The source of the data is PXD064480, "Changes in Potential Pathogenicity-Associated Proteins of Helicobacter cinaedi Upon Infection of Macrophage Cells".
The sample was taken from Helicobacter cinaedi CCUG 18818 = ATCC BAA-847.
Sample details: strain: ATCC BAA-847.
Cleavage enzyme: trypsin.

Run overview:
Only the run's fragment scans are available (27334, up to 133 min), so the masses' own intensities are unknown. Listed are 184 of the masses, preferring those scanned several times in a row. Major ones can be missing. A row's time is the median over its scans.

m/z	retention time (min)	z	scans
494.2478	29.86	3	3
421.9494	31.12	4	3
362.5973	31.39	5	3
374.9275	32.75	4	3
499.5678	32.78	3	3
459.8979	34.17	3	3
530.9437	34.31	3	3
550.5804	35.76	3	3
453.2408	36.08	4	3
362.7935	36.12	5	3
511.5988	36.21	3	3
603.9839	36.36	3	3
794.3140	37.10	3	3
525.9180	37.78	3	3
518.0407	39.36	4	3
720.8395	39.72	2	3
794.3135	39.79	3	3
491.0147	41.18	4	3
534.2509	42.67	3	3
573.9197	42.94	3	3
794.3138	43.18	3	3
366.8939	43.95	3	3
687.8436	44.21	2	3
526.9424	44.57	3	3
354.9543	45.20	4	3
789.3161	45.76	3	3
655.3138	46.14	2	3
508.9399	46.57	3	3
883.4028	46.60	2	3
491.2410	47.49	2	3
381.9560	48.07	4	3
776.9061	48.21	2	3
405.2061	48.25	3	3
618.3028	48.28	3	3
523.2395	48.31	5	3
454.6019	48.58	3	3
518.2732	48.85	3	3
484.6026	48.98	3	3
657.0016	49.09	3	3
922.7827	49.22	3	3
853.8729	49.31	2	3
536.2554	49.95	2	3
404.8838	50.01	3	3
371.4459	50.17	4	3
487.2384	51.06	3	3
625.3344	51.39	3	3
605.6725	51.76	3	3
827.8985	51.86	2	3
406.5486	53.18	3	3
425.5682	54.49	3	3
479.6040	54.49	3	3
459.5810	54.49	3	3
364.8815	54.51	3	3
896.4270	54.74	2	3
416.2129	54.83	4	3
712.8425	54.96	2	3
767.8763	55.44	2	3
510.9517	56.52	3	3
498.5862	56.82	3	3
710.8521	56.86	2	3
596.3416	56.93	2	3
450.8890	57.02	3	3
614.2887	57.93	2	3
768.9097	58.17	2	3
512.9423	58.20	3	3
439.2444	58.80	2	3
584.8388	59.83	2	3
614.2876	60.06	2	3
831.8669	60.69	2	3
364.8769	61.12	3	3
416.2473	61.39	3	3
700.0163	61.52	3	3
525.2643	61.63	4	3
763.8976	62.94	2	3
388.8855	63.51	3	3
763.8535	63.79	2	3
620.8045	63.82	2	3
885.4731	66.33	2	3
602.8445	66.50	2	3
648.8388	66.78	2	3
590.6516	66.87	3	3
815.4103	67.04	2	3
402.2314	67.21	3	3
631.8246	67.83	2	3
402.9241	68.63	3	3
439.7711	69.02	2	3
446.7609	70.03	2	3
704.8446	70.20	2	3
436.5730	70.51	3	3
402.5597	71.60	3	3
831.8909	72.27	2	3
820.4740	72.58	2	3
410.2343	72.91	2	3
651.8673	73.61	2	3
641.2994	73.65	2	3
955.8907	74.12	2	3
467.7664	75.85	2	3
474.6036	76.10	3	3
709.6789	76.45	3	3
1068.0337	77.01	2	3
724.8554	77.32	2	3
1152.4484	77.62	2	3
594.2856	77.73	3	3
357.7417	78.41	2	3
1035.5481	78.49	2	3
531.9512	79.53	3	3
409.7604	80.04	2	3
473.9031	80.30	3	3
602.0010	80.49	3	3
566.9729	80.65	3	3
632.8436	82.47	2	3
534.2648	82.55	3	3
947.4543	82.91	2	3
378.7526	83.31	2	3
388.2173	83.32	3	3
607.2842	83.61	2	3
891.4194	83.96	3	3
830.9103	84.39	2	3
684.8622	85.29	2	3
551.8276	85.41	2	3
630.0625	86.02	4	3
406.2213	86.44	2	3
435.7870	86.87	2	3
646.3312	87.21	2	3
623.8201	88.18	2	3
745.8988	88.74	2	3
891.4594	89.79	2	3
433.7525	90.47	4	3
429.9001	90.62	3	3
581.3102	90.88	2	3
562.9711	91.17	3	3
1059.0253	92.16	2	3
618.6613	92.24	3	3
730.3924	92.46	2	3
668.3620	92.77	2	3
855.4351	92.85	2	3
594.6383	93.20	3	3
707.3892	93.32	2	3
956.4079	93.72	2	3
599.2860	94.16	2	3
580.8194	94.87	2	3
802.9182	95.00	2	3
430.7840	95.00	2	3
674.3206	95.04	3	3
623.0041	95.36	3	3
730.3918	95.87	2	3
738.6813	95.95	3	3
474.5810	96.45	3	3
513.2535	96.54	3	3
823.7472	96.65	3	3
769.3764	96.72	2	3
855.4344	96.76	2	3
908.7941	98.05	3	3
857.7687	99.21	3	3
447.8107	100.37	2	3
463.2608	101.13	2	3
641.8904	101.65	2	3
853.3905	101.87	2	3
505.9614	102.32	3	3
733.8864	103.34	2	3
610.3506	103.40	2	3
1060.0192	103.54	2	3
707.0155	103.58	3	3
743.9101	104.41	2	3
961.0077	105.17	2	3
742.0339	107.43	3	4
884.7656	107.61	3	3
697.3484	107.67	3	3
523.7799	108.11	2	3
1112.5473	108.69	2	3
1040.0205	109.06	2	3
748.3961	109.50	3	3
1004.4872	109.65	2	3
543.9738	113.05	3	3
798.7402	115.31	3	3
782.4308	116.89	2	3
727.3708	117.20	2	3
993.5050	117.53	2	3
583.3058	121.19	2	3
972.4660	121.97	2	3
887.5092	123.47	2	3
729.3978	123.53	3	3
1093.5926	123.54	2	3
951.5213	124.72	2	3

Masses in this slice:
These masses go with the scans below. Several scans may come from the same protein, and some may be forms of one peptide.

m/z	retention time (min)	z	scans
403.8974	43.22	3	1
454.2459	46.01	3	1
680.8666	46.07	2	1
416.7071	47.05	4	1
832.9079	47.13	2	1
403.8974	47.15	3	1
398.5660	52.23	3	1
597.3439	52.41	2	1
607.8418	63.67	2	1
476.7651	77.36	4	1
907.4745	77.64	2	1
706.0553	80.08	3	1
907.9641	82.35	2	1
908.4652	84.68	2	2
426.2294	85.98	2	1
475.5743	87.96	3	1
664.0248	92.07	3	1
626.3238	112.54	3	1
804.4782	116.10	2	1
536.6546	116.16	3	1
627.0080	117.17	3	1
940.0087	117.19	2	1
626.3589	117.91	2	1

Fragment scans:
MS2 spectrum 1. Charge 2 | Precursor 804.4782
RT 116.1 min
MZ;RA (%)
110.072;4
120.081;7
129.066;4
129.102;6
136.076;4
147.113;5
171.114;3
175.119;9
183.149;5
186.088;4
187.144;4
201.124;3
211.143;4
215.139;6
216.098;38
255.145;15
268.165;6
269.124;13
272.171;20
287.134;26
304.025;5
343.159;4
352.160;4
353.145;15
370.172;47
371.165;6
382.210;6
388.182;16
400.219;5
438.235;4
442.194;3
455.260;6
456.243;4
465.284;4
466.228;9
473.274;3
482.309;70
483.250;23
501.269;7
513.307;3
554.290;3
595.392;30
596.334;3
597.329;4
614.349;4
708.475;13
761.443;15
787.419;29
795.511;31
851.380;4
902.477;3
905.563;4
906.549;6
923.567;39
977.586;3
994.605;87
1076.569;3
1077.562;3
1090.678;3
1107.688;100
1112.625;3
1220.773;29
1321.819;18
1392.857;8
What each peak is:
ion	m/z
y1+ +R	175.119
y2+ +P	272.171
y4+ +PL	482.309
y5+ +L	595.392
y6+ +L	708.475
y7+ +S	795.511
y8+ +Q	923.567
y9+ +A	994.605
y10+ +I	1107.688
y11+ +I	1220.773
y12+ +T	1321.819
y13+ +A	1392.857
b2+ +TN	216.098
b3+ +A	287.134
b4+ +T	388.182
b5+ +I	501.269
b6+ +I	614.349
y2-NH3+	255.145
y4-NH3+	465.284
y8-H2O+	905.563
y8-NH3+	906.549
y9-NH3+	977.586
b3-H2O+	269.124
b4-H2O+	370.172
b6-H2O+	596.334
b6-NH3+	597.329
a5+	473.274
internal LP-CO	183.149
internal NA	186.088
internal TI-CO	187.144
internal SL	201.124
internal LP	211.143
internal TI	215.139
internal NATI	400.219
Call: TNATIIAQSLLPLPR
Chance of being right: 99%
From: ABC transporter ATP-binding protein (HCBAA847_1705, A0AAI8MNT2)

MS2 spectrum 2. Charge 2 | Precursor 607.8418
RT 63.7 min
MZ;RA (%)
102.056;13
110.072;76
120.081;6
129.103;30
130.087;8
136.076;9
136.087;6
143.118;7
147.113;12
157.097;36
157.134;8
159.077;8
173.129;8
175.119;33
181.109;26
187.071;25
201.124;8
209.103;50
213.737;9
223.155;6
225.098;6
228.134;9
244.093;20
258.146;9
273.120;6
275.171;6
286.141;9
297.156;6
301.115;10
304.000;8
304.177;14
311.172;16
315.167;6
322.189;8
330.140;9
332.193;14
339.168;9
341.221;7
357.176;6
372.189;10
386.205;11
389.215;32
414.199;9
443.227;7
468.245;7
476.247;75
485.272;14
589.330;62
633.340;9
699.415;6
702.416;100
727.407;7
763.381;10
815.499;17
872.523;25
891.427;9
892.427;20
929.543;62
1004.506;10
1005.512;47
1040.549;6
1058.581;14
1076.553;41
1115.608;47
What each peak is:
ion	m/z
y1+ +K	147.113
y2+ +Q	275.171
y3+ +G	332.193
y4+ +G	389.215
y5+ +S	476.247
y6+ +L	589.330
y7+ +L	702.416
y8+ +I	815.499
y9+ +G	872.523
y10+ +G	929.543
y11+ +E	1058.581
y12+ +G	1115.608
b2+ +VG	157.097
b3+ +E	286.141
y1-NH3+	130.087
y3-NH3+	315.167
y4-NH3+	372.189
a2+	129.103
a3+	258.146
internal GE-CO	159.077
internal LS-CO	173.129
internal GE	187.071
internal LS	201.124
internal GGI	228.134
internal GEG	244.093
internal GEGG	301.115
internal SGGQ	330.140
internal GGIL	341.221
internal EGGI	357.176
immonium E	102.056
Call: VGEGGILLSGGQK
Chance of being right: 99%
From: ABC transporter ATP-binding protein (HCBAA847_1705, A0AAI8MNT2)
Apparently also in the isolation window: HAIEEMLVDR (2+), giving y1+ 175.119, b2+ 209.103, b3+ 322.189, y5+ 633.340, y7+ 891.427, y8+ 1004.506

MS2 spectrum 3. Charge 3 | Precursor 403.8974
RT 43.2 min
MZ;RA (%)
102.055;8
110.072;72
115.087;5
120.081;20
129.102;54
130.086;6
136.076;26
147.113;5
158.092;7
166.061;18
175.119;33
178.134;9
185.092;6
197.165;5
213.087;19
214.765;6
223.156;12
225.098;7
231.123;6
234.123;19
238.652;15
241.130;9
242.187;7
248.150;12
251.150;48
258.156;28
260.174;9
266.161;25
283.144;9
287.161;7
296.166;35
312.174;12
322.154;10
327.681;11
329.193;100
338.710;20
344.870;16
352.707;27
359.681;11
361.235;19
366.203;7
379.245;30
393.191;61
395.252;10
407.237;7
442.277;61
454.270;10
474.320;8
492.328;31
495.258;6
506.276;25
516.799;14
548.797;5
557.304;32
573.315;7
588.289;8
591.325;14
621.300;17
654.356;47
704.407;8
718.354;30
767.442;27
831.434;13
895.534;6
What each peak is:
ion	m/z
y1+ +R	175.119
y2+ +M(+15.99)	322.154
y3+ +A	393.191
y4+ +I	506.276
y5+ +D	621.300
y6+ +P	718.354
y6++	359.681
y7+ +L	831.434
y9++ +HK	548.797
y9+++	366.203
b2+ +LH	251.150
b3+ +K	379.245
b4+ +L	492.328
b6+ +PD	704.407
b6++	352.707
y1-NH3+	158.092
y2-CH4SO+	258.156
y3-CH4SO+	329.193
y4-CH4SO+	442.277
y5-CH4SO+	557.304
y6-CH4SO+	654.356
y6-CH4SO++	327.681
y7-CH4SO+	767.442
y8-CH4SO+	895.534
y9-CH4SO++	516.799
b3-H2O+	361.235
b4-H2O+	474.320
a2+	223.156
immonium H	110.072
Call: LHKLPDIAM(+15.99)R
Chance of being right: 99%
From: DNA-directed RNA polymerase subunit omega (rpoZ, A0AAI8QG58)

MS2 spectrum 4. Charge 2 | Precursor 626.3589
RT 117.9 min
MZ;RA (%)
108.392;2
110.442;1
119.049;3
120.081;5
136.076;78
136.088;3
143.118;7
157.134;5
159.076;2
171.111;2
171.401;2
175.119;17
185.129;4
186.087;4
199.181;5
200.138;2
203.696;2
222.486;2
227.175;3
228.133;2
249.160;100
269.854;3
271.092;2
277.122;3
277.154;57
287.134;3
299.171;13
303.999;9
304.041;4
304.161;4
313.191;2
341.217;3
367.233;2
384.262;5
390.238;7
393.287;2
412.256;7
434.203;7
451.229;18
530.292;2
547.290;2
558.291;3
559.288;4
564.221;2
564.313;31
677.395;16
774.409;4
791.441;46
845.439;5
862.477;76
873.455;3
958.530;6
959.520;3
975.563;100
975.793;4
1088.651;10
What each peak is:
ion	m/z
y1+ +R	175.119
y2+ +E	304.161
y3+ +F	451.229
y4+ +I	564.313
y5+ +L	677.395
y6+ +N	791.441
y7+ +A	862.477
y8+ +L	975.563
y9+ +L	1088.651
b2+ +YL	277.154
b3+ +L	390.238
y2-NH3+	287.134
y3-NH3+	434.203
y4-NH3+	547.290
y6-NH3+	774.409
y8-NH3+	958.530
b5-NH3+	558.291
a2+	249.160
internal LA-CO	157.134
internal LA	185.129
internal AN	186.087
internal LL-CO	199.181
internal NL-CO	200.138
internal LL	227.175
internal NL	228.133
internal LAN	299.171
internal NLI	341.217
internal LLAN	412.256
immonium F	120.081
immonium Y	136.076
Call: YLLANLIFER
Chance of being right: 99%
From: DNA-directed RNA polymerase subunit omega (rpoZ, A0AAI8QG58)

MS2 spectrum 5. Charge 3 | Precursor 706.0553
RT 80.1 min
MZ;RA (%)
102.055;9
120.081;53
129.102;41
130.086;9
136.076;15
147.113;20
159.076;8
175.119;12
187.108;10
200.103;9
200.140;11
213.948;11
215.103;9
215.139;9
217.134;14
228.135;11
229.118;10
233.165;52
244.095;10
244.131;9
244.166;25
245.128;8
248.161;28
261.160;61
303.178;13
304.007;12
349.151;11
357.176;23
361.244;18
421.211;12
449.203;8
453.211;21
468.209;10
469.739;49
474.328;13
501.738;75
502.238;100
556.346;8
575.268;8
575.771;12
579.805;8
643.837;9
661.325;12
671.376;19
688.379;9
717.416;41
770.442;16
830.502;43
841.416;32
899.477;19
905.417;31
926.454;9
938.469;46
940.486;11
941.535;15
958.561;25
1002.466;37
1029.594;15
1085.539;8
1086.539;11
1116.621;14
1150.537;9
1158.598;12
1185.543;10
What each peak is:
ion	m/z
y1+ +K	147.113
y2+ +T	248.161
y3+ +I	361.244
y4+ +L	474.328
y6+ +NE	717.416
y7+ +L	830.502
y8+ +Q	958.561
y9+ +A	1029.594
y10+ +S	1116.621
b2++ +KK	129.102
b5+ +GEI	556.346
b6+ +D	671.376
b7+ +V	770.442
b8+ +E	899.477
b11+ +TSA	1158.598
b11++	579.805
b12++ +Q	643.837
y1-NH3+	130.086
y8-NH3+	941.535
internal LNE	357.176
immonium E	102.055
Call: KKGEIDVETSAQLNELITK
Chance of being right: 99%
From: ABC transporter ATP-binding protein (HCBAA847_1705, A0AAI8MNT2)

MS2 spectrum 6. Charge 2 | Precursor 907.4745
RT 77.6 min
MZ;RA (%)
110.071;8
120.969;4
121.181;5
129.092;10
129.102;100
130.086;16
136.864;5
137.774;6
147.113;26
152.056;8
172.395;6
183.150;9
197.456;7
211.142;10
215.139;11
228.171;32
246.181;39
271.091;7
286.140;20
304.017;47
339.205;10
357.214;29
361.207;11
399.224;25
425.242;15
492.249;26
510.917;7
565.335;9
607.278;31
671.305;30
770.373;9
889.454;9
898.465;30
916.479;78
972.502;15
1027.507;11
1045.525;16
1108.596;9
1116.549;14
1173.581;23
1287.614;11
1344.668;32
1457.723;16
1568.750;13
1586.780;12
What each peak is:
ion	m/z
y1+ +K	147.113
y2+ +V	246.181
y3+ +D	361.207
y4+ +M	492.249
y5+ +D	607.278
y8+ +PLV	916.479
y9+ +E	1045.525
y10+ +A	1116.549
y11+ +G	1173.581
y12+ +N	1287.614
y13+ +G	1344.668
y14+ +L	1457.723
y15+ +E	1586.780
b2+ +VK	228.171
b3+ +E	357.214
b9+	898.465
b11+ +PL	1108.596
b15+	1568.750
y1-H2O+	129.102
y1-NH3+	130.086
y9-H2O+	1027.507
b2-NH3+	211.142
b3-H2O+	339.205
internal PLVD	425.242
internal PLVDMD	671.305
Call: VKELGNGAEPLVDMDVK
Chance of being right: 99%
From: DNA-directed RNA polymerase subunit omega (rpoZ, A0AAI8QG58)

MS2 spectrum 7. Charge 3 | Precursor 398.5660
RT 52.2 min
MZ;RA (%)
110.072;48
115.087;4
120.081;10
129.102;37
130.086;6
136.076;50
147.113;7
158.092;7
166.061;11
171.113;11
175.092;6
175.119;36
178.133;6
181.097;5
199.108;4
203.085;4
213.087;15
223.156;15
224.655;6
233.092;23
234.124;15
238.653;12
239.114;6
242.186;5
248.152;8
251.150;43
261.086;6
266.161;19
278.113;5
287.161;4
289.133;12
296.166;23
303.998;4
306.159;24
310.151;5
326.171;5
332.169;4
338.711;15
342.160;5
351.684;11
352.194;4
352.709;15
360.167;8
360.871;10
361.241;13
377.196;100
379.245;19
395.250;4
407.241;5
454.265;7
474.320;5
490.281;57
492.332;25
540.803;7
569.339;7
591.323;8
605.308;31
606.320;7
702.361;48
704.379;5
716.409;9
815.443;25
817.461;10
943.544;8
Compared with scan 3, the neutral mass is about 15.99 Da lighter. Recurring here: that scan's b2+, b3+, b4+, b6++ and y1+. Moved by the same mass: that scan's y2+ to 306.159, y3+ to 377.196, y4+ to 490.281, y5+ to 605.308, y6+ to 702.361.
What each peak is:
ion	m/z
y1+ +R	175.119
y2+ +M	306.159
y3+ +A	377.196
y4+ +I	490.281
y5+ +D	605.308
y6+ +P	702.361
y6++	351.684
y7+ +L	815.443
y8+ +K	943.544
y9++ +H	540.803
y9+++	360.871
b2+ +LH	251.150
b3+ +K	379.245
b4+ +L	492.332
b6++ +PD	352.709
y1-NH3+	158.092
y2-NH3+	289.133
y3-NH3+	360.167
b4-H2O+	474.320
a2+	223.156
internal AM	203.085
internal PD	213.087
internal KL	242.186
internal HK	266.161
internal LPD	326.171
internal KLPD	454.265
immonium H	110.072
Call: LHKLPDIAMR
Chance of being right: 99%
From: DNA-directed RNA polymerase subunit omega (rpoZ, A0AAI8QG58)

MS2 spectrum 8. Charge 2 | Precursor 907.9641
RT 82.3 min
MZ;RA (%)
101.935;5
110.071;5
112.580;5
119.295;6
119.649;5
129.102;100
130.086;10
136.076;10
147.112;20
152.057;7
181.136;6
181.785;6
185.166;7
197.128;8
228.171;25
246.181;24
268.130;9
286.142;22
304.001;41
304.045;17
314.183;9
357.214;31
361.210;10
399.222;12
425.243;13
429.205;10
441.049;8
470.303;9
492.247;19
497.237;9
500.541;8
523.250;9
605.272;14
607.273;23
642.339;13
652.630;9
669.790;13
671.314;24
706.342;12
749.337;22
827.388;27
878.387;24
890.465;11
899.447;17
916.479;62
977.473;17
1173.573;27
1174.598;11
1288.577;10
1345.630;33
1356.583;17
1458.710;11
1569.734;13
Against scan 6, this peptide measures about 0.98 Da heavier. Recurring here: scan 6's b3+, y1+, y2+, y3+, y4+, y5+, y8+ and y11+. Moved by the same mass: that scan's b9+ to 899.447, b15+ to 1569.734, y13+ to 1345.630, y14+ to 1458.710.
What each peak is:
ion	m/z
y1+ +K	147.112
y2+ +V	246.181
y3+ +D	361.210
y4+ +M	492.247
y5+ +D	607.273
y6+ +V	706.342
y8+ +PL	916.479
y11+ +GAE	1173.573
y13+ +GN(+0.98)	1345.630
y14+ +L	1458.710
b2+ +VK	228.171
b3+ +E	357.214
b4+ +L	470.303
b6+ +GN(+0.98)	642.339
b9+ +GAE	899.447
b15+	1569.734
y1-H2O+	129.102
y1-NH3+	130.086
Call: VKELGN(+0.98)GAEPLVDMDVK
Chance of being right: 98%
From: DNA-directed RNA polymerase subunit omega (rpoZ, A0AAI8QG58)

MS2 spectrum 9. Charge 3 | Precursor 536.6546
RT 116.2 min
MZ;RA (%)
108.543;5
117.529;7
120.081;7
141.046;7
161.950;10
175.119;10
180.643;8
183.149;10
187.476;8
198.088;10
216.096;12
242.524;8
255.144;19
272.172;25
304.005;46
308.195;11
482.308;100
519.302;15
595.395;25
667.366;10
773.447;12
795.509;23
The same neutral mass as scan 1, in a different charge state and at about the same time. Recurring here: scan 1's b2+, y1+, y2+, y4+, y5+ and y7+.
What each peak is:
ion	m/z
y1+ +R	175.119
y2+ +P	272.172
y4+ +PL	482.308
y5+ +L	595.395
y7+ +SL	795.509
b2+ +TN	216.096
y2-NH3+	255.144
b2-H2O+	198.088
internal PLP	308.195
Call: TNATIIAQSLLPLPR
Chance of being right: 90%
From: ABC transporter ATP-binding protein (HCBAA847_1705, A0AAI8MNT2)

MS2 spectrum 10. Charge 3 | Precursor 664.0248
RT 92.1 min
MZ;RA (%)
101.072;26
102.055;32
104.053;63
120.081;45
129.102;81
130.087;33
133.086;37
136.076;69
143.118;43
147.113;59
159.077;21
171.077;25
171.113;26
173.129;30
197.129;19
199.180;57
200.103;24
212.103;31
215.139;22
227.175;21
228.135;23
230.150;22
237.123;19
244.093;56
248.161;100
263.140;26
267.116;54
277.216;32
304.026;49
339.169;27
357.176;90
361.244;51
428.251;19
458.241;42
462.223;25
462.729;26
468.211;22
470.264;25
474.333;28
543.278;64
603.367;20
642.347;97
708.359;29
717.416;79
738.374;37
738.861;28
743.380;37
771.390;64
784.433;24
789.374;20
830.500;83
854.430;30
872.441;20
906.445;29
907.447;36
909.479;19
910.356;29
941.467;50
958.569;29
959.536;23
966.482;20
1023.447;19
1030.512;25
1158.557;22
What each peak is:
ion	m/z
y1+ +K	147.113
y2+ +T	248.161
y3+ +I	361.244
y4+ +L	474.333
y5+ +E	603.367
y6+ +N	717.416
y7+ +L	830.500
b4+	428.251
b5+ +D	543.278
b6+ +V	642.347
b7+ +E	771.390
b8+ +T	872.441
b10+ +SA	1030.512
b11+ +Q	1158.557
y1-H2O+	129.102
y1-NH3+	130.087
y2-H2O+	230.150
b5-H2O++	263.140
b8-H2O+	854.430
b9-H2O+	941.467
internal LNE-H2O	339.169
internal LNE	357.176
internal LNEL	470.264
immonium Q	101.072
immonium E	102.055
Call: KGEIDVETSAQLNELITK at M+2
Chance of being right: 99%
From: ABC transporter ATP-binding protein (HCBAA847_1705, A0AAI8MNT2)

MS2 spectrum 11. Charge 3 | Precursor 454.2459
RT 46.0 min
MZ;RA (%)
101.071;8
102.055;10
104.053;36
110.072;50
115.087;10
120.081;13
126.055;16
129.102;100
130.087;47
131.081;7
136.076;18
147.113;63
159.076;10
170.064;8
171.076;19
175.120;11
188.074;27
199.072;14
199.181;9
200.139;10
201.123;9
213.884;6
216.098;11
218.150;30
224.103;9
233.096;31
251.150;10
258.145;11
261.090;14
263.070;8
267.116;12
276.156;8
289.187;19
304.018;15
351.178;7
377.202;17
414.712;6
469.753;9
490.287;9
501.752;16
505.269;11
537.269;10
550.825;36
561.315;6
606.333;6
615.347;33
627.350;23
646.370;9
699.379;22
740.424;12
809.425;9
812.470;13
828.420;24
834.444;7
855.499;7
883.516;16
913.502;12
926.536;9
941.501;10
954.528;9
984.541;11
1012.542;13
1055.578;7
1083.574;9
What each peak is:
ion	m/z
y1+ +K	147.113
y2+ +A	218.150
y3+ +A	289.187
y10++	550.825
y11++ +E	615.347
b2+ +ME	261.090
y1-H2O+	129.102
y1-NH3+	130.087
y2-H2O+	200.139
y2-NH3+	201.123
a2+	233.096
immonium Q	101.071
immonium E	102.055
immonium M	104.053
Call: MEALRTEQIAAK
Chance of being right: 90%
From: DNA-directed RNA polymerase subunit omega (rpoZ, A0AAI8QG58)

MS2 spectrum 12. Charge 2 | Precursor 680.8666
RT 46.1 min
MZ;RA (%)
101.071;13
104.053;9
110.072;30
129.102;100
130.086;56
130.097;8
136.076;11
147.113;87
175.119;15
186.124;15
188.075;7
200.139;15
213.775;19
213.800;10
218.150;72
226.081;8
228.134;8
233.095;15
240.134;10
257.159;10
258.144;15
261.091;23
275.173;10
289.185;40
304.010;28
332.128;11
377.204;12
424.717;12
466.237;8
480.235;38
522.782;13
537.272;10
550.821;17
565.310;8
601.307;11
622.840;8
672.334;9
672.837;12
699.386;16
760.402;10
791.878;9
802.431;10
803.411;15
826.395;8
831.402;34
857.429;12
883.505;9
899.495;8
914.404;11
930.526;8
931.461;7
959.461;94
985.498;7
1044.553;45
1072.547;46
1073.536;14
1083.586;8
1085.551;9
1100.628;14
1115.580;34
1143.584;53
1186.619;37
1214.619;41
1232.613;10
The same neutral mass as scan 11, at another charge and at about the same time. The peaks in common include scan 11's b2+, y1+, y2+, y3+ and y10++.
What each peak is:
ion	m/z
y1+ +K	147.113
y2+ +A	218.150
y3+ +A	289.185
y10++	550.821
b2+ +ME	261.091
b3+ +A	332.128
b5+ +LR	601.307
b7+ +TE	831.402
b8+ +Q	959.461
b8++	480.235
b9+ +I	1072.547
b10+ +A	1143.584
b11+ +A	1214.619
y1-H2O+	129.102
y1-NH3+	130.086
y2-H2O+	200.139
y8-NH3+	899.495
a2+	233.095
a7+	803.411
a8+	931.461
a9+	1044.553
a10+	1115.580
a11+	1186.619
immonium Q	101.071
immonium M	104.053
Call: MEALRTEQIAAK
Chance of being right: 99%
From: DNA-directed RNA polymerase subunit omega (rpoZ, A0AAI8QG58)

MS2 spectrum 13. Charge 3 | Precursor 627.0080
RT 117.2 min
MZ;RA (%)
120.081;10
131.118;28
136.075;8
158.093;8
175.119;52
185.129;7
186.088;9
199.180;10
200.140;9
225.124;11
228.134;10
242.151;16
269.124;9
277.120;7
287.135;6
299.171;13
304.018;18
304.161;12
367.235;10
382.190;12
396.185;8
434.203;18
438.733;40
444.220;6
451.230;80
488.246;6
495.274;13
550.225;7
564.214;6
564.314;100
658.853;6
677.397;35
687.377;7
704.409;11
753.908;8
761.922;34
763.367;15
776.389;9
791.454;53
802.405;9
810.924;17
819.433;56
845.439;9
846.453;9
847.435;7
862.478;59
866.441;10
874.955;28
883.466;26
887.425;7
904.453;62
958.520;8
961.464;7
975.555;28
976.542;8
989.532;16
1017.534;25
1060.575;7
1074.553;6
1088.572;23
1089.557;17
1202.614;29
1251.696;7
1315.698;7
Relative to scan 4, this peptide measures about 627.30 Da heavier. Shared peaks include that scan's y1+, y2+, y3+, y4+, y5+, y7+ and y8+. Moved by the same mass: scan 4's b2+ to 904.453 (b7+ here), b3+ to 1017.534 (b8+ here).
What each peak is:
ion	m/z
y1+ +R	175.119
y2+ +E	304.161
y3+ +F	451.230
y4+ +I	564.314
y5+ +L	677.397
y7+ +AN	862.478
y8+ +L	975.555
y10+ +YL	1251.696
y11++ +R	704.409
y12++ +D	761.922
y13++ +D	819.433
y14++ +Q	883.466
b2+ +LQ	242.151
b6++	396.185
b7+ +L	904.453
b8+ +L	1017.534
b9+ +A	1088.572
b10+ +N	1202.614
b11+ +L	1315.698
y1-NH3+	158.093
y2-NH3+	287.135
y3-NH3+	434.203
y13-NH3++	810.924
y14-NH3++	874.955
b2-NH3+	225.124
b7-NH3+	887.425
b7-NH3++	444.220
a9+	1060.575
internal LA	185.129
internal AN	186.088
internal NL-CO	200.140
internal NL	228.134
internal FE	277.120
internal LAN	299.171
internal DDRY	550.225
immonium F	120.081
immonium Y	136.075
Call: LQDDRYLLANLIFER
Chance of being right: 99%
From: DNA-directed RNA polymerase subunit omega (rpoZ, A0AAI8QG58)

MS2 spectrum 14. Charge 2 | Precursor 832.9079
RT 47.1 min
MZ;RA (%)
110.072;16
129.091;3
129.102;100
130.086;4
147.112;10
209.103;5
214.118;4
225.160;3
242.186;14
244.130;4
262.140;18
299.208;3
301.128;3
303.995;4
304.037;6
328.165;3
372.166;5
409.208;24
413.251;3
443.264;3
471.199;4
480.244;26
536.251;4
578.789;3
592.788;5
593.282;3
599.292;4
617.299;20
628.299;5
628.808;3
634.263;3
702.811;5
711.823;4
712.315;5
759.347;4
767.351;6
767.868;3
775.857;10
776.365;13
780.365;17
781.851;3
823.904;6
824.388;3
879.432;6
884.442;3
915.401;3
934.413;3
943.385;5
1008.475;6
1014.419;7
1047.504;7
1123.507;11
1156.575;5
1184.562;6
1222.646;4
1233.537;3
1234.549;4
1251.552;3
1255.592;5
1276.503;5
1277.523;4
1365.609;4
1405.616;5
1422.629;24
What each peak is:
ion	m/z
y1+ +K	147.112
y2+ +D	262.140
y3+ +F	409.208
y4+ +A	480.244
y5+ +H	617.299
y6+ +Y	780.365
y7+ +V	879.432
y8+ +E	1008.475
y9+ +D	1123.507
y10+ +Q	1251.552
y11+ +N	1365.609
y12+ +G	1422.629
y12++	711.823
y13++ +K	775.857
b2+ +LK	242.186
b3+ +G	299.208
b4+ +N	413.251
b8+	884.442
b9+ +Y	1047.504
b10+ +H	1184.562
b10++	592.788
b11+ +A	1255.592
b11++	628.299
b13++ +FD	759.347
y1-H2O+	129.102
y1-NH3+	130.086
y2-H2O+	244.130
y5-H2O+	599.292
y10-H2O+	1233.537
y10-NH3+	1234.549
y12-NH3+	1405.616
y12-H2O++	702.811
y13-NH3++	767.351
b2-NH3+	225.160
a10+	1156.575
p-NH3++	823.904
internal HA	209.103
internal YH	301.128
internal YHA	372.166
internal HAFD	471.199
immonium H	110.072
y13++ 13C	776.365
Call: LKGNQDEVYHAFDK at M+1
Chance of being right: 99%
From: ABC transporter ATP-binding protein (HCBAA847_1705, A0AAI8MNT2)

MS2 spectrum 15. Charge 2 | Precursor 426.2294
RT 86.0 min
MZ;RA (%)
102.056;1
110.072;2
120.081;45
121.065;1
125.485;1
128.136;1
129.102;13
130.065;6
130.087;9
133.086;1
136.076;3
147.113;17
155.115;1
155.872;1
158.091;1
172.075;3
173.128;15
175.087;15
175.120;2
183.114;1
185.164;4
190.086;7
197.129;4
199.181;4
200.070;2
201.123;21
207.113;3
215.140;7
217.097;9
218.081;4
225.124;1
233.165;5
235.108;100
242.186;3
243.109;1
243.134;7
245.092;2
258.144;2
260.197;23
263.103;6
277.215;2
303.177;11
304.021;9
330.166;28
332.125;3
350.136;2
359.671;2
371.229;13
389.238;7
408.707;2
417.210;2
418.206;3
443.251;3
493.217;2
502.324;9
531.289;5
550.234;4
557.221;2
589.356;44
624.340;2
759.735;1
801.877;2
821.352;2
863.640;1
What each peak is:
ion	m/z
y1+ +K	147.113
y2+ +I	260.197
y3+ +E	389.238
y4+ +L	502.324
y5+ +S	589.356
b2+ +DF	263.103
b3+ +S	350.136
y1-H2O+	129.102
y1-NH3+	130.087
y2-H2O+	242.186
y3-H2O+	371.229
b2-H2O+	245.092
b3-H2O+	332.125
a2+	235.108
internal SL-CO	173.128
internal SL-H2O	183.114
internal SL	201.123
internal LE-CO	215.140
internal LE-H2O	225.124
internal LE	243.134
internal SLE	330.166
internal SLEI	443.251
immonium E	102.056
immonium F	120.081
Call: DFSLEIK
Chance of being right: 99%
From: ABC transporter ATP-binding protein (HCBAA847_1705, A0AAI8MNT2)

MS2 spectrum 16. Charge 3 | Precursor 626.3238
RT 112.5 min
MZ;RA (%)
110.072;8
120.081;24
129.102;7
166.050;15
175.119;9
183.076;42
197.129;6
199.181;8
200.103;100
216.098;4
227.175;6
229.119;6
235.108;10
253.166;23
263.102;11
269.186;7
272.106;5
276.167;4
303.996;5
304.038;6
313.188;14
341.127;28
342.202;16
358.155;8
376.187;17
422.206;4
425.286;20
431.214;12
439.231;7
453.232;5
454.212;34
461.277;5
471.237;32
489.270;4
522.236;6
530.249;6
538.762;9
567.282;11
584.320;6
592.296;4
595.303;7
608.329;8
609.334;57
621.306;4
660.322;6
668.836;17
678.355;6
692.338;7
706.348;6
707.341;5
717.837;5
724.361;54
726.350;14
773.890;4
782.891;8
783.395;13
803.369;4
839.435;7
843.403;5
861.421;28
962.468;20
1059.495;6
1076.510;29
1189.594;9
What each peak is:
ion	m/z
y1+ +R	175.119
y2+ +T	276.167
y3+ +Y	439.231
y5+ +GI	609.334
y6+ +N(+0.98)	724.361
y7+ +H	861.421
y7++	431.214
y8+ +T	962.468
y9+ +N	1076.510
y9++	538.762
y10+ +L	1189.594
y10++	595.303
y11++ +F	668.836
y12++ +D	726.350
y13++ +L	782.891
y14++ +I	839.435
b2+ +AQ	200.103
b3+ +I	313.188
y3-NH3+	422.206
y6-H2O+	706.348
y6-NH3+	707.341
y7-H2O+	843.403
y9-NH3+	1059.495
y9-NH3++	530.249
y11-NH3++	660.322
y12-NH3++	717.837
y13-H2O++	773.890
b2-NH3+	183.076
internal IL-CO	199.181
internal NT	216.098
internal IL	227.175
internal LD	229.119
internal DF-CO	235.108
internal DF	263.102
internal ILD	342.202
internal LDF	376.187
internal ILDF	489.270
immonium H	110.072
immonium F	120.081
y13++ 13C	783.395
Call: AQILDFLNTHN(+0.98)GIYTR
Chance of being right: 99%
From: ABC transporter ATP-binding protein (HCBAA847_1705, A0AAI8MNT2)

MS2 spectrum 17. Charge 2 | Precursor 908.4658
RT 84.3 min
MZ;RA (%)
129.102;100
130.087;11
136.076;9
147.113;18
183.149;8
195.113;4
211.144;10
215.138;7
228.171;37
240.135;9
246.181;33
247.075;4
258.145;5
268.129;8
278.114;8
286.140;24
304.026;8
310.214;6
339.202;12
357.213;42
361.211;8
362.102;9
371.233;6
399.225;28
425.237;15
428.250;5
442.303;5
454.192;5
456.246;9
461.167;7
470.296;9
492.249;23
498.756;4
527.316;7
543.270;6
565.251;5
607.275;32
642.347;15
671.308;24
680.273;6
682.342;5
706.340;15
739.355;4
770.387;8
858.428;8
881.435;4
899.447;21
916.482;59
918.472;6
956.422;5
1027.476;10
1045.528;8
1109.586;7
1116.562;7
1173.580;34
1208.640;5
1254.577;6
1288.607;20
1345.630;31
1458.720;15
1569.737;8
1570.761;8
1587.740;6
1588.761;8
What each peak is:
ion	m/z
y1+ +K	147.113
y2+ +V	246.181
y3+ +D	361.211
y4+ +M	492.249
y5+ +D	607.275
y6+ +V	706.340
y8+ +PL	916.482
y9+ +E	1045.528
y10+ +A	1116.562
y11+ +G	1173.580
y12+ +N(+0.98)	1288.607
y13+ +G	1345.630
y14+ +L	1458.720
y15+ +E	1587.740
y16++ +K	858.428
b2+ +VK	228.171
b3+ +E	357.213
b4+ +L	470.296
b5+ +G	527.316
b6+ +N(+0.98)	642.347
b9+ +GAE	899.447
b10++ +P	498.756
b11+ +L	1109.586
b12+ +V	1208.640
b15+ +DMD	1569.737
y1-H2O+	129.102
y1-NH3+	130.087
b2-NH3+	211.144
b3-H2O+	339.202
b7-NH3+	682.342
b9-H2O+	881.435
a4+	442.303
internal KE-H2O	240.135
internal DM	247.075
internal KE	258.145
internal LGN(+0.98)	286.140
internal PLV	310.214
internal DMD	362.102
internal PLVD	425.237
internal KELG	428.250
internal VDMD	461.167
internal PLVDMD	671.308
Call: VKELGN(+0.98)GAEPLVDMDVK at M+1
Chance of being right: 90%
From: DNA-directed RNA polymerase subunit omega (rpoZ, A0AAI8QG58)

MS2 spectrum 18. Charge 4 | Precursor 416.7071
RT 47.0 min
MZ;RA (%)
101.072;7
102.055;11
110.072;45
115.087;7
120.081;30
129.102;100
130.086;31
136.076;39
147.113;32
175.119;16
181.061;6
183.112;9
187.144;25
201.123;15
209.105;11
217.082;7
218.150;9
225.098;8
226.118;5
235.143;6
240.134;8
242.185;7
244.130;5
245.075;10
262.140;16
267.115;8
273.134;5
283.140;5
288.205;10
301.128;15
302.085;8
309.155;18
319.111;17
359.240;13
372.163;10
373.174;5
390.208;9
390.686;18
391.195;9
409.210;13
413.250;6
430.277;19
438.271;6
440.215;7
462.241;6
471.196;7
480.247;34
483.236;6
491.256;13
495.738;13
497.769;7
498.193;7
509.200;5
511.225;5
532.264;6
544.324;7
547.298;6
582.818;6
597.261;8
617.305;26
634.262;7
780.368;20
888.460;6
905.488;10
What each peak is:
ion	m/z
y1+ +K	147.113
y2+ +D	262.140
y3+ +F	409.210
y4+ +A	480.247
y5+ +H	617.305
y5++	309.155
y6+ +Y	780.368
y6++	390.686
y7++ +V	440.215
b2+ +LK	242.185
b4+ +GN	413.250
y1-H2O+	129.102
y1-NH3+	130.086
y2-H2O+	244.130
y3-H2O+	391.195
y4-H2O+	462.241
y8-H2O++	495.738
internal HA	209.105
internal DE-CO	217.082
internal DE	245.075
internal YH-CO	273.134
internal YH	301.128
internal YHA	372.163
internal HAFD	471.196
immonium Q	101.072
immonium E	102.055
immonium H	110.072
immonium F	120.081
immonium Y	136.076
Call: LKGNQDEVYHAFDK
Chance of being right: 99%
From: ABC transporter ATP-binding protein (HCBAA847_1705, A0AAI8MNT2)

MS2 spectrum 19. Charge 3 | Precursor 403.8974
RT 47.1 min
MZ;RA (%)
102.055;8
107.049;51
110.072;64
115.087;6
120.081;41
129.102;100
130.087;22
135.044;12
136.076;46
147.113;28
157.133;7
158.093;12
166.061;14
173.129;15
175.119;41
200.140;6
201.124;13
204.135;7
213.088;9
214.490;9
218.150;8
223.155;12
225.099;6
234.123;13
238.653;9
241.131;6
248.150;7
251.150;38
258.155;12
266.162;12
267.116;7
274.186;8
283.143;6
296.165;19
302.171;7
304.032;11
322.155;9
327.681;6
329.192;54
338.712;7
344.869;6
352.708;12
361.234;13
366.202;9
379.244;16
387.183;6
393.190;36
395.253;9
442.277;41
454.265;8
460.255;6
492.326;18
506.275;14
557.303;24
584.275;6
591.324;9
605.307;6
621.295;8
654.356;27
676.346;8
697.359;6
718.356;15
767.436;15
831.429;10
The same precursor as scan 3, but 4 min later. The peaks in common include scan 3's y1+, y2+, y3+, y4+, y5+, y6+, y7+ and y9+++.
What each peak is:
ion	m/z
y1+ +R	175.119
y2+ +M(+15.99)	322.155
y3+ +A	393.190
y4+ +I	506.275
y5+ +D	621.295
y6+ +P	718.356
y7+ +L	831.429
y9+++ +HK	366.202
b2+ +LH	251.150
b3+ +K	379.244
b4+ +L	492.326
b6++ +PD	352.708
y1-NH3+	158.093
y2-CH4SO+	258.155
y3-CH4SO+	329.192
y4-CH4SO+	442.277
y5-CH4SO+	557.303
y6-CH4SO+	654.356
y7-CH4SO+	767.436
b3-H2O+	361.234
a2+	223.155
internal KLPD	454.265
immonium H	110.072
Call: LHKLPDIAM(+15.99)R
Chance of being right: 99%
From: DNA-directed RNA polymerase subunit omega (rpoZ, A0AAI8QG58)

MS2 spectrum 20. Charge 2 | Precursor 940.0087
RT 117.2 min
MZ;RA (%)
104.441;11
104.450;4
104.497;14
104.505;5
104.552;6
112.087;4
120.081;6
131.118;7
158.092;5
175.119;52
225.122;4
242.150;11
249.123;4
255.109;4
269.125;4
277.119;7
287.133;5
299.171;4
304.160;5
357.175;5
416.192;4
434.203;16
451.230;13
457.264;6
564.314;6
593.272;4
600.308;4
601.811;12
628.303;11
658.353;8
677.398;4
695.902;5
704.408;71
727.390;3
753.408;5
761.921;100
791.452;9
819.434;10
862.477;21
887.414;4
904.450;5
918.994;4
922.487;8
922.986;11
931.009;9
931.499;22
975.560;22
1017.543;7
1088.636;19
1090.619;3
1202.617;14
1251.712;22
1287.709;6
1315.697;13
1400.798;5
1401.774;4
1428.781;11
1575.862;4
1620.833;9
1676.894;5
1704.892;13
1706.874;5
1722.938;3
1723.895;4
The same neutral mass as scan 13, in a different charge state and at about the same time. The peaks in common include scan 13's y4+, y5+, y7+, y8+, y10+, y11++, y12++ and y13++.
What each peak is:
ion	m/z
y1+ +R	175.119
y2+ +E	304.160
y3+ +F	451.230
y4+ +I	564.314
y5+ +L	677.398
y7+ +AN	862.477
y8+ +L	975.560
y9+ +L	1088.636
y10+ +Y	1251.712
y11++ +R	704.408
y12++ +D	761.921
y13++ +D	819.434
b2+ +LQ	242.150
b3+ +D	357.175
b5+ +DR	628.303
b7+ +YL	904.450
b8+ +L	1017.543
b10+ +AN	1202.617
b10++	601.811
b11+ +L	1315.697
b11++	658.353
b12+ +I	1428.781
b13+ +F	1575.862
b14+ +E	1704.892
y1-NH3+	158.092
y2-NH3+	287.133
y3-NH3+	434.203
y11-NH3++	695.902
y12-NH3++	753.408
y13-NH3+	1620.833
b2-NH3+	225.122
a5+	600.308
a11+	1287.709
a14+	1676.894
p-H2O++	931.009
p-NH3++	931.499
internal FE-CO	249.123
internal FE	277.119
internal LAN	299.171
immonium R-NH3	112.087
immonium F	120.081
Call: LQDDRYLLANLIFER
Chance of being right: 99%
From: DNA-directed RNA polymerase subunit omega (rpoZ, A0AAI8QG58)

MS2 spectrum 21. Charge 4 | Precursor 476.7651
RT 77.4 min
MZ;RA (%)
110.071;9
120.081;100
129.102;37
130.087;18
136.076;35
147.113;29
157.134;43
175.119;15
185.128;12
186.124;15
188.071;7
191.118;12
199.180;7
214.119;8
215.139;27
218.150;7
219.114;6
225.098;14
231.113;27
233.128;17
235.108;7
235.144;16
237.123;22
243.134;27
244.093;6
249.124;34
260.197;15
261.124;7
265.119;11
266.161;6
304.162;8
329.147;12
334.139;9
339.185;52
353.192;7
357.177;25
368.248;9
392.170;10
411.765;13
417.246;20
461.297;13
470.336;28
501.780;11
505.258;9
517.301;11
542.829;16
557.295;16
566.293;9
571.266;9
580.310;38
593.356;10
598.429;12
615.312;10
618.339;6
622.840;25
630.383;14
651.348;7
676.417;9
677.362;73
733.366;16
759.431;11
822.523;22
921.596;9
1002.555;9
What each peak is:
ion	m/z
y1+ +K	147.113
y2+ +L	260.197
y4+ +PI	470.336
y5+ +K	598.429
y6++ +H	368.248
y7+ +S	822.523
y7++	411.765
y8+ +V	921.596
y8++	461.297
y9++ +Y	542.829
y10++ +T	593.356
b2+ +LE	243.134
b3+ +N	357.177
b5+ +VD	571.266
y1-H2O+	129.102
y1-NH3+	130.087
a2+	215.139
internal NVD	329.147
internal SHK	353.192
immonium H	110.071
immonium F	120.081
immonium Y	136.076
Call: LENVDFTYVSHKPILK at M+1
Chance of being right: 99%
From: ABC transporter ATP-binding protein (HCBAA847_1705, A0AAI8MNT2)

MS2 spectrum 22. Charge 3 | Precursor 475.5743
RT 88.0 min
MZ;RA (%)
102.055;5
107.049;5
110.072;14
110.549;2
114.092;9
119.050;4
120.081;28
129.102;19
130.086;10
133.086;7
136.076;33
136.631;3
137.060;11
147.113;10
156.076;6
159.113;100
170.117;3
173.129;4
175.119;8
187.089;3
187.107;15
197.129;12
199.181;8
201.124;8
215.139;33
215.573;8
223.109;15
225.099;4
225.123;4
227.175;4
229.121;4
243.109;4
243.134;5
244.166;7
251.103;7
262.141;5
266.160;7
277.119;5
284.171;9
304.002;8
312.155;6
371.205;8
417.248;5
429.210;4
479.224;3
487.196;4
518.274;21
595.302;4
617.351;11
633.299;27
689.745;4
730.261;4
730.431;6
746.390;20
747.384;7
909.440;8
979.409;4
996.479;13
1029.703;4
What each peak is:
ion	m/z
y1+ +K	147.113
y2+ +H	284.171
y3+ +S	371.205
y4+ +F	518.274
y5+ +D	633.299
y6+ +L	746.390
y7+ +Y	909.440
y8+ +S	996.479
b2+ +SV	187.107
y1-H2O+	129.102
y1-NH3+	130.086
y2-H2O+	266.160
a2+	159.113
internal LS-CO	173.129
internal LS	201.124
internal EL-CO	215.139
internal SY-CO	223.109
internal SH	225.099
internal EL-H2O	225.123
internal VE	229.121
internal EL	243.134
internal SY	251.103
internal DFSH	487.196
immonium E	102.055
immonium H	110.072
immonium F	120.081
immonium Y	136.076
Call: SVELSYLDFSHK
Chance of being right: 99%
From: ABC transporter ATP-binding protein (HCBAA847_1705, A0AAI8MNT2)

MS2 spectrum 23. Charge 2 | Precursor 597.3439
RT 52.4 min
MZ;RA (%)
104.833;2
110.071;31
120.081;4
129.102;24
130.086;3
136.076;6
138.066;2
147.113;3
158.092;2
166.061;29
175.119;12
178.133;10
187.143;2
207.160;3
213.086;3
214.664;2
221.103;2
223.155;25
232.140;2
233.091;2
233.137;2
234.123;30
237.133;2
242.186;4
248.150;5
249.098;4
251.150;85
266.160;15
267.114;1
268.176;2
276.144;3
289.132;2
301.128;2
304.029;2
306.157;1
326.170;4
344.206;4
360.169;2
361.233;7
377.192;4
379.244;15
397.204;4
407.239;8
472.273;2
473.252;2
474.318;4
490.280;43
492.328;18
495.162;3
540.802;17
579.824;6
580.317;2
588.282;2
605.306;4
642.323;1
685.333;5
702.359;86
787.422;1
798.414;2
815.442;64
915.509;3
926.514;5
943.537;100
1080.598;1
The same neutral mass as scan 7, in a different charge state and at about the same time. Recurring here: that scan's y2+, y3+, y4+, y5+, y6+, y7+, y8+ and y9++.
What each peak is:
ion	m/z
y1+ +R	175.119
y2+ +M	306.157
y3+ +A	377.192
y4+ +I	490.280
y5+ +D	605.306
y6+ +P	702.359
y7+ +L	815.442
y8+ +K	943.537
y8++	472.273
y9+ +H	1080.598
y9++	540.802
b2+ +LH	251.150
b3+ +K	379.244
b4+ +L	492.328
y1-NH3+	158.092
y2-NH3+	289.132
y3-NH3+	360.169
y4-NH3+	473.252
y5-NH3+	588.282
y6-NH3+	685.333
y7-NH3+	798.414
y8-NH3+	926.514
b2-H2O+	233.137
b3-H2O+	361.233
b4-H2O+	474.318
a2+	223.155
internal PD	213.086
internal KL	242.186
internal HK	266.160
internal LPD	326.170
internal PDIA	397.204
immonium H	110.071
Call: LHKLPDIAMR
Chance of being right: 99%
From: DNA-directed RNA polymerase subunit omega (rpoZ, A0AAI8QG58)

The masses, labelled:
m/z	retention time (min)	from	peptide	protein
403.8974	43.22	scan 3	LHKLPDIAM(+15.99)R	rpoZ
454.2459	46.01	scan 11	MEALRTEQIAAK	rpoZ
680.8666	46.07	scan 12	MEALRTEQIAAK	rpoZ
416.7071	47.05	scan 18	LKGNQDEVYHAFDK	ABC transporter ATP-binding protein (A0AAI8MNT2)
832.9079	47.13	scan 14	LKGNQDEVYHAFDK at M+1	ABC transporter ATP-binding protein (A0AAI8MNT2)
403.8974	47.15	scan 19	LHKLPDIAM(+15.99)R	rpoZ
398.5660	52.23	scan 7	LHKLPDIAMR	rpoZ
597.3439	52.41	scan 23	LHKLPDIAMR	rpoZ
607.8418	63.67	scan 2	VGEGGILLSGGQK	ABC transporter ATP-binding protein (A0AAI8MNT2)
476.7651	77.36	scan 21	LENVDFTYVSHKPILK at M+1	ABC transporter ATP-binding protein (A0AAI8MNT2)
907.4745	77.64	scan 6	VKELGNGAEPLVDMDVK	rpoZ
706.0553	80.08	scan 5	KKGEIDVETSAQLNELITK	ABC transporter ATP-binding protein (A0AAI8MNT2)
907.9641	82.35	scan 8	VKELGN(+0.98)GAEPLVDMDVK	rpoZ
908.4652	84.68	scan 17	VKELGN(+0.98)GAEPLVDMDVK at M+1	rpoZ
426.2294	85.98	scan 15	DFSLEIK	ABC transporter ATP-binding protein (A0AAI8MNT2)
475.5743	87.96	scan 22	SVELSYLDFSHK	ABC transporter ATP-binding protein (A0AAI8MNT2)
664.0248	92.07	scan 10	KGEIDVETSAQLNELITK at M+2	ABC transporter ATP-binding protein (A0AAI8MNT2)
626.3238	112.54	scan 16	AQILDFLNTHN(+0.98)GIYTR	ABC transporter ATP-binding protein (A0AAI8MNT2)
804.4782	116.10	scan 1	TNATIIAQSLLPLPR	ABC transporter ATP-binding protein (A0AAI8MNT2)
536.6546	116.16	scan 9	TNATIIAQSLLPLPR	ABC transporter ATP-binding protein (A0AAI8MNT2)
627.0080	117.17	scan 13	LQDDRYLLANLIFER	rpoZ
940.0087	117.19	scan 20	LQDDRYLLANLIFER	rpoZ
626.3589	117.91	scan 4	YLLANLIFER	rpoZ

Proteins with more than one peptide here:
- Scans 1, 2, 5, 9, 10, 14, 15, 16, 18, 21 and 22: 9 peptides of ABC transporter ATP-binding protein (HCBAA847_1705, A0AAI8MNT2). These scans cover residues 153-164, 236-254, 264-277, 283-297, 387-409 and 497-525 of its 620 residues.
- Scans 3, 4, 6, 7, 8, 11, 12, 13, 17, 19, 20 and 23: 5 peptides of DNA-directed RNA polymerase subunit omega (rpoZ, A0AAI8QG58). These scans cover residues 1-12 and 17-58 of its 74 residues.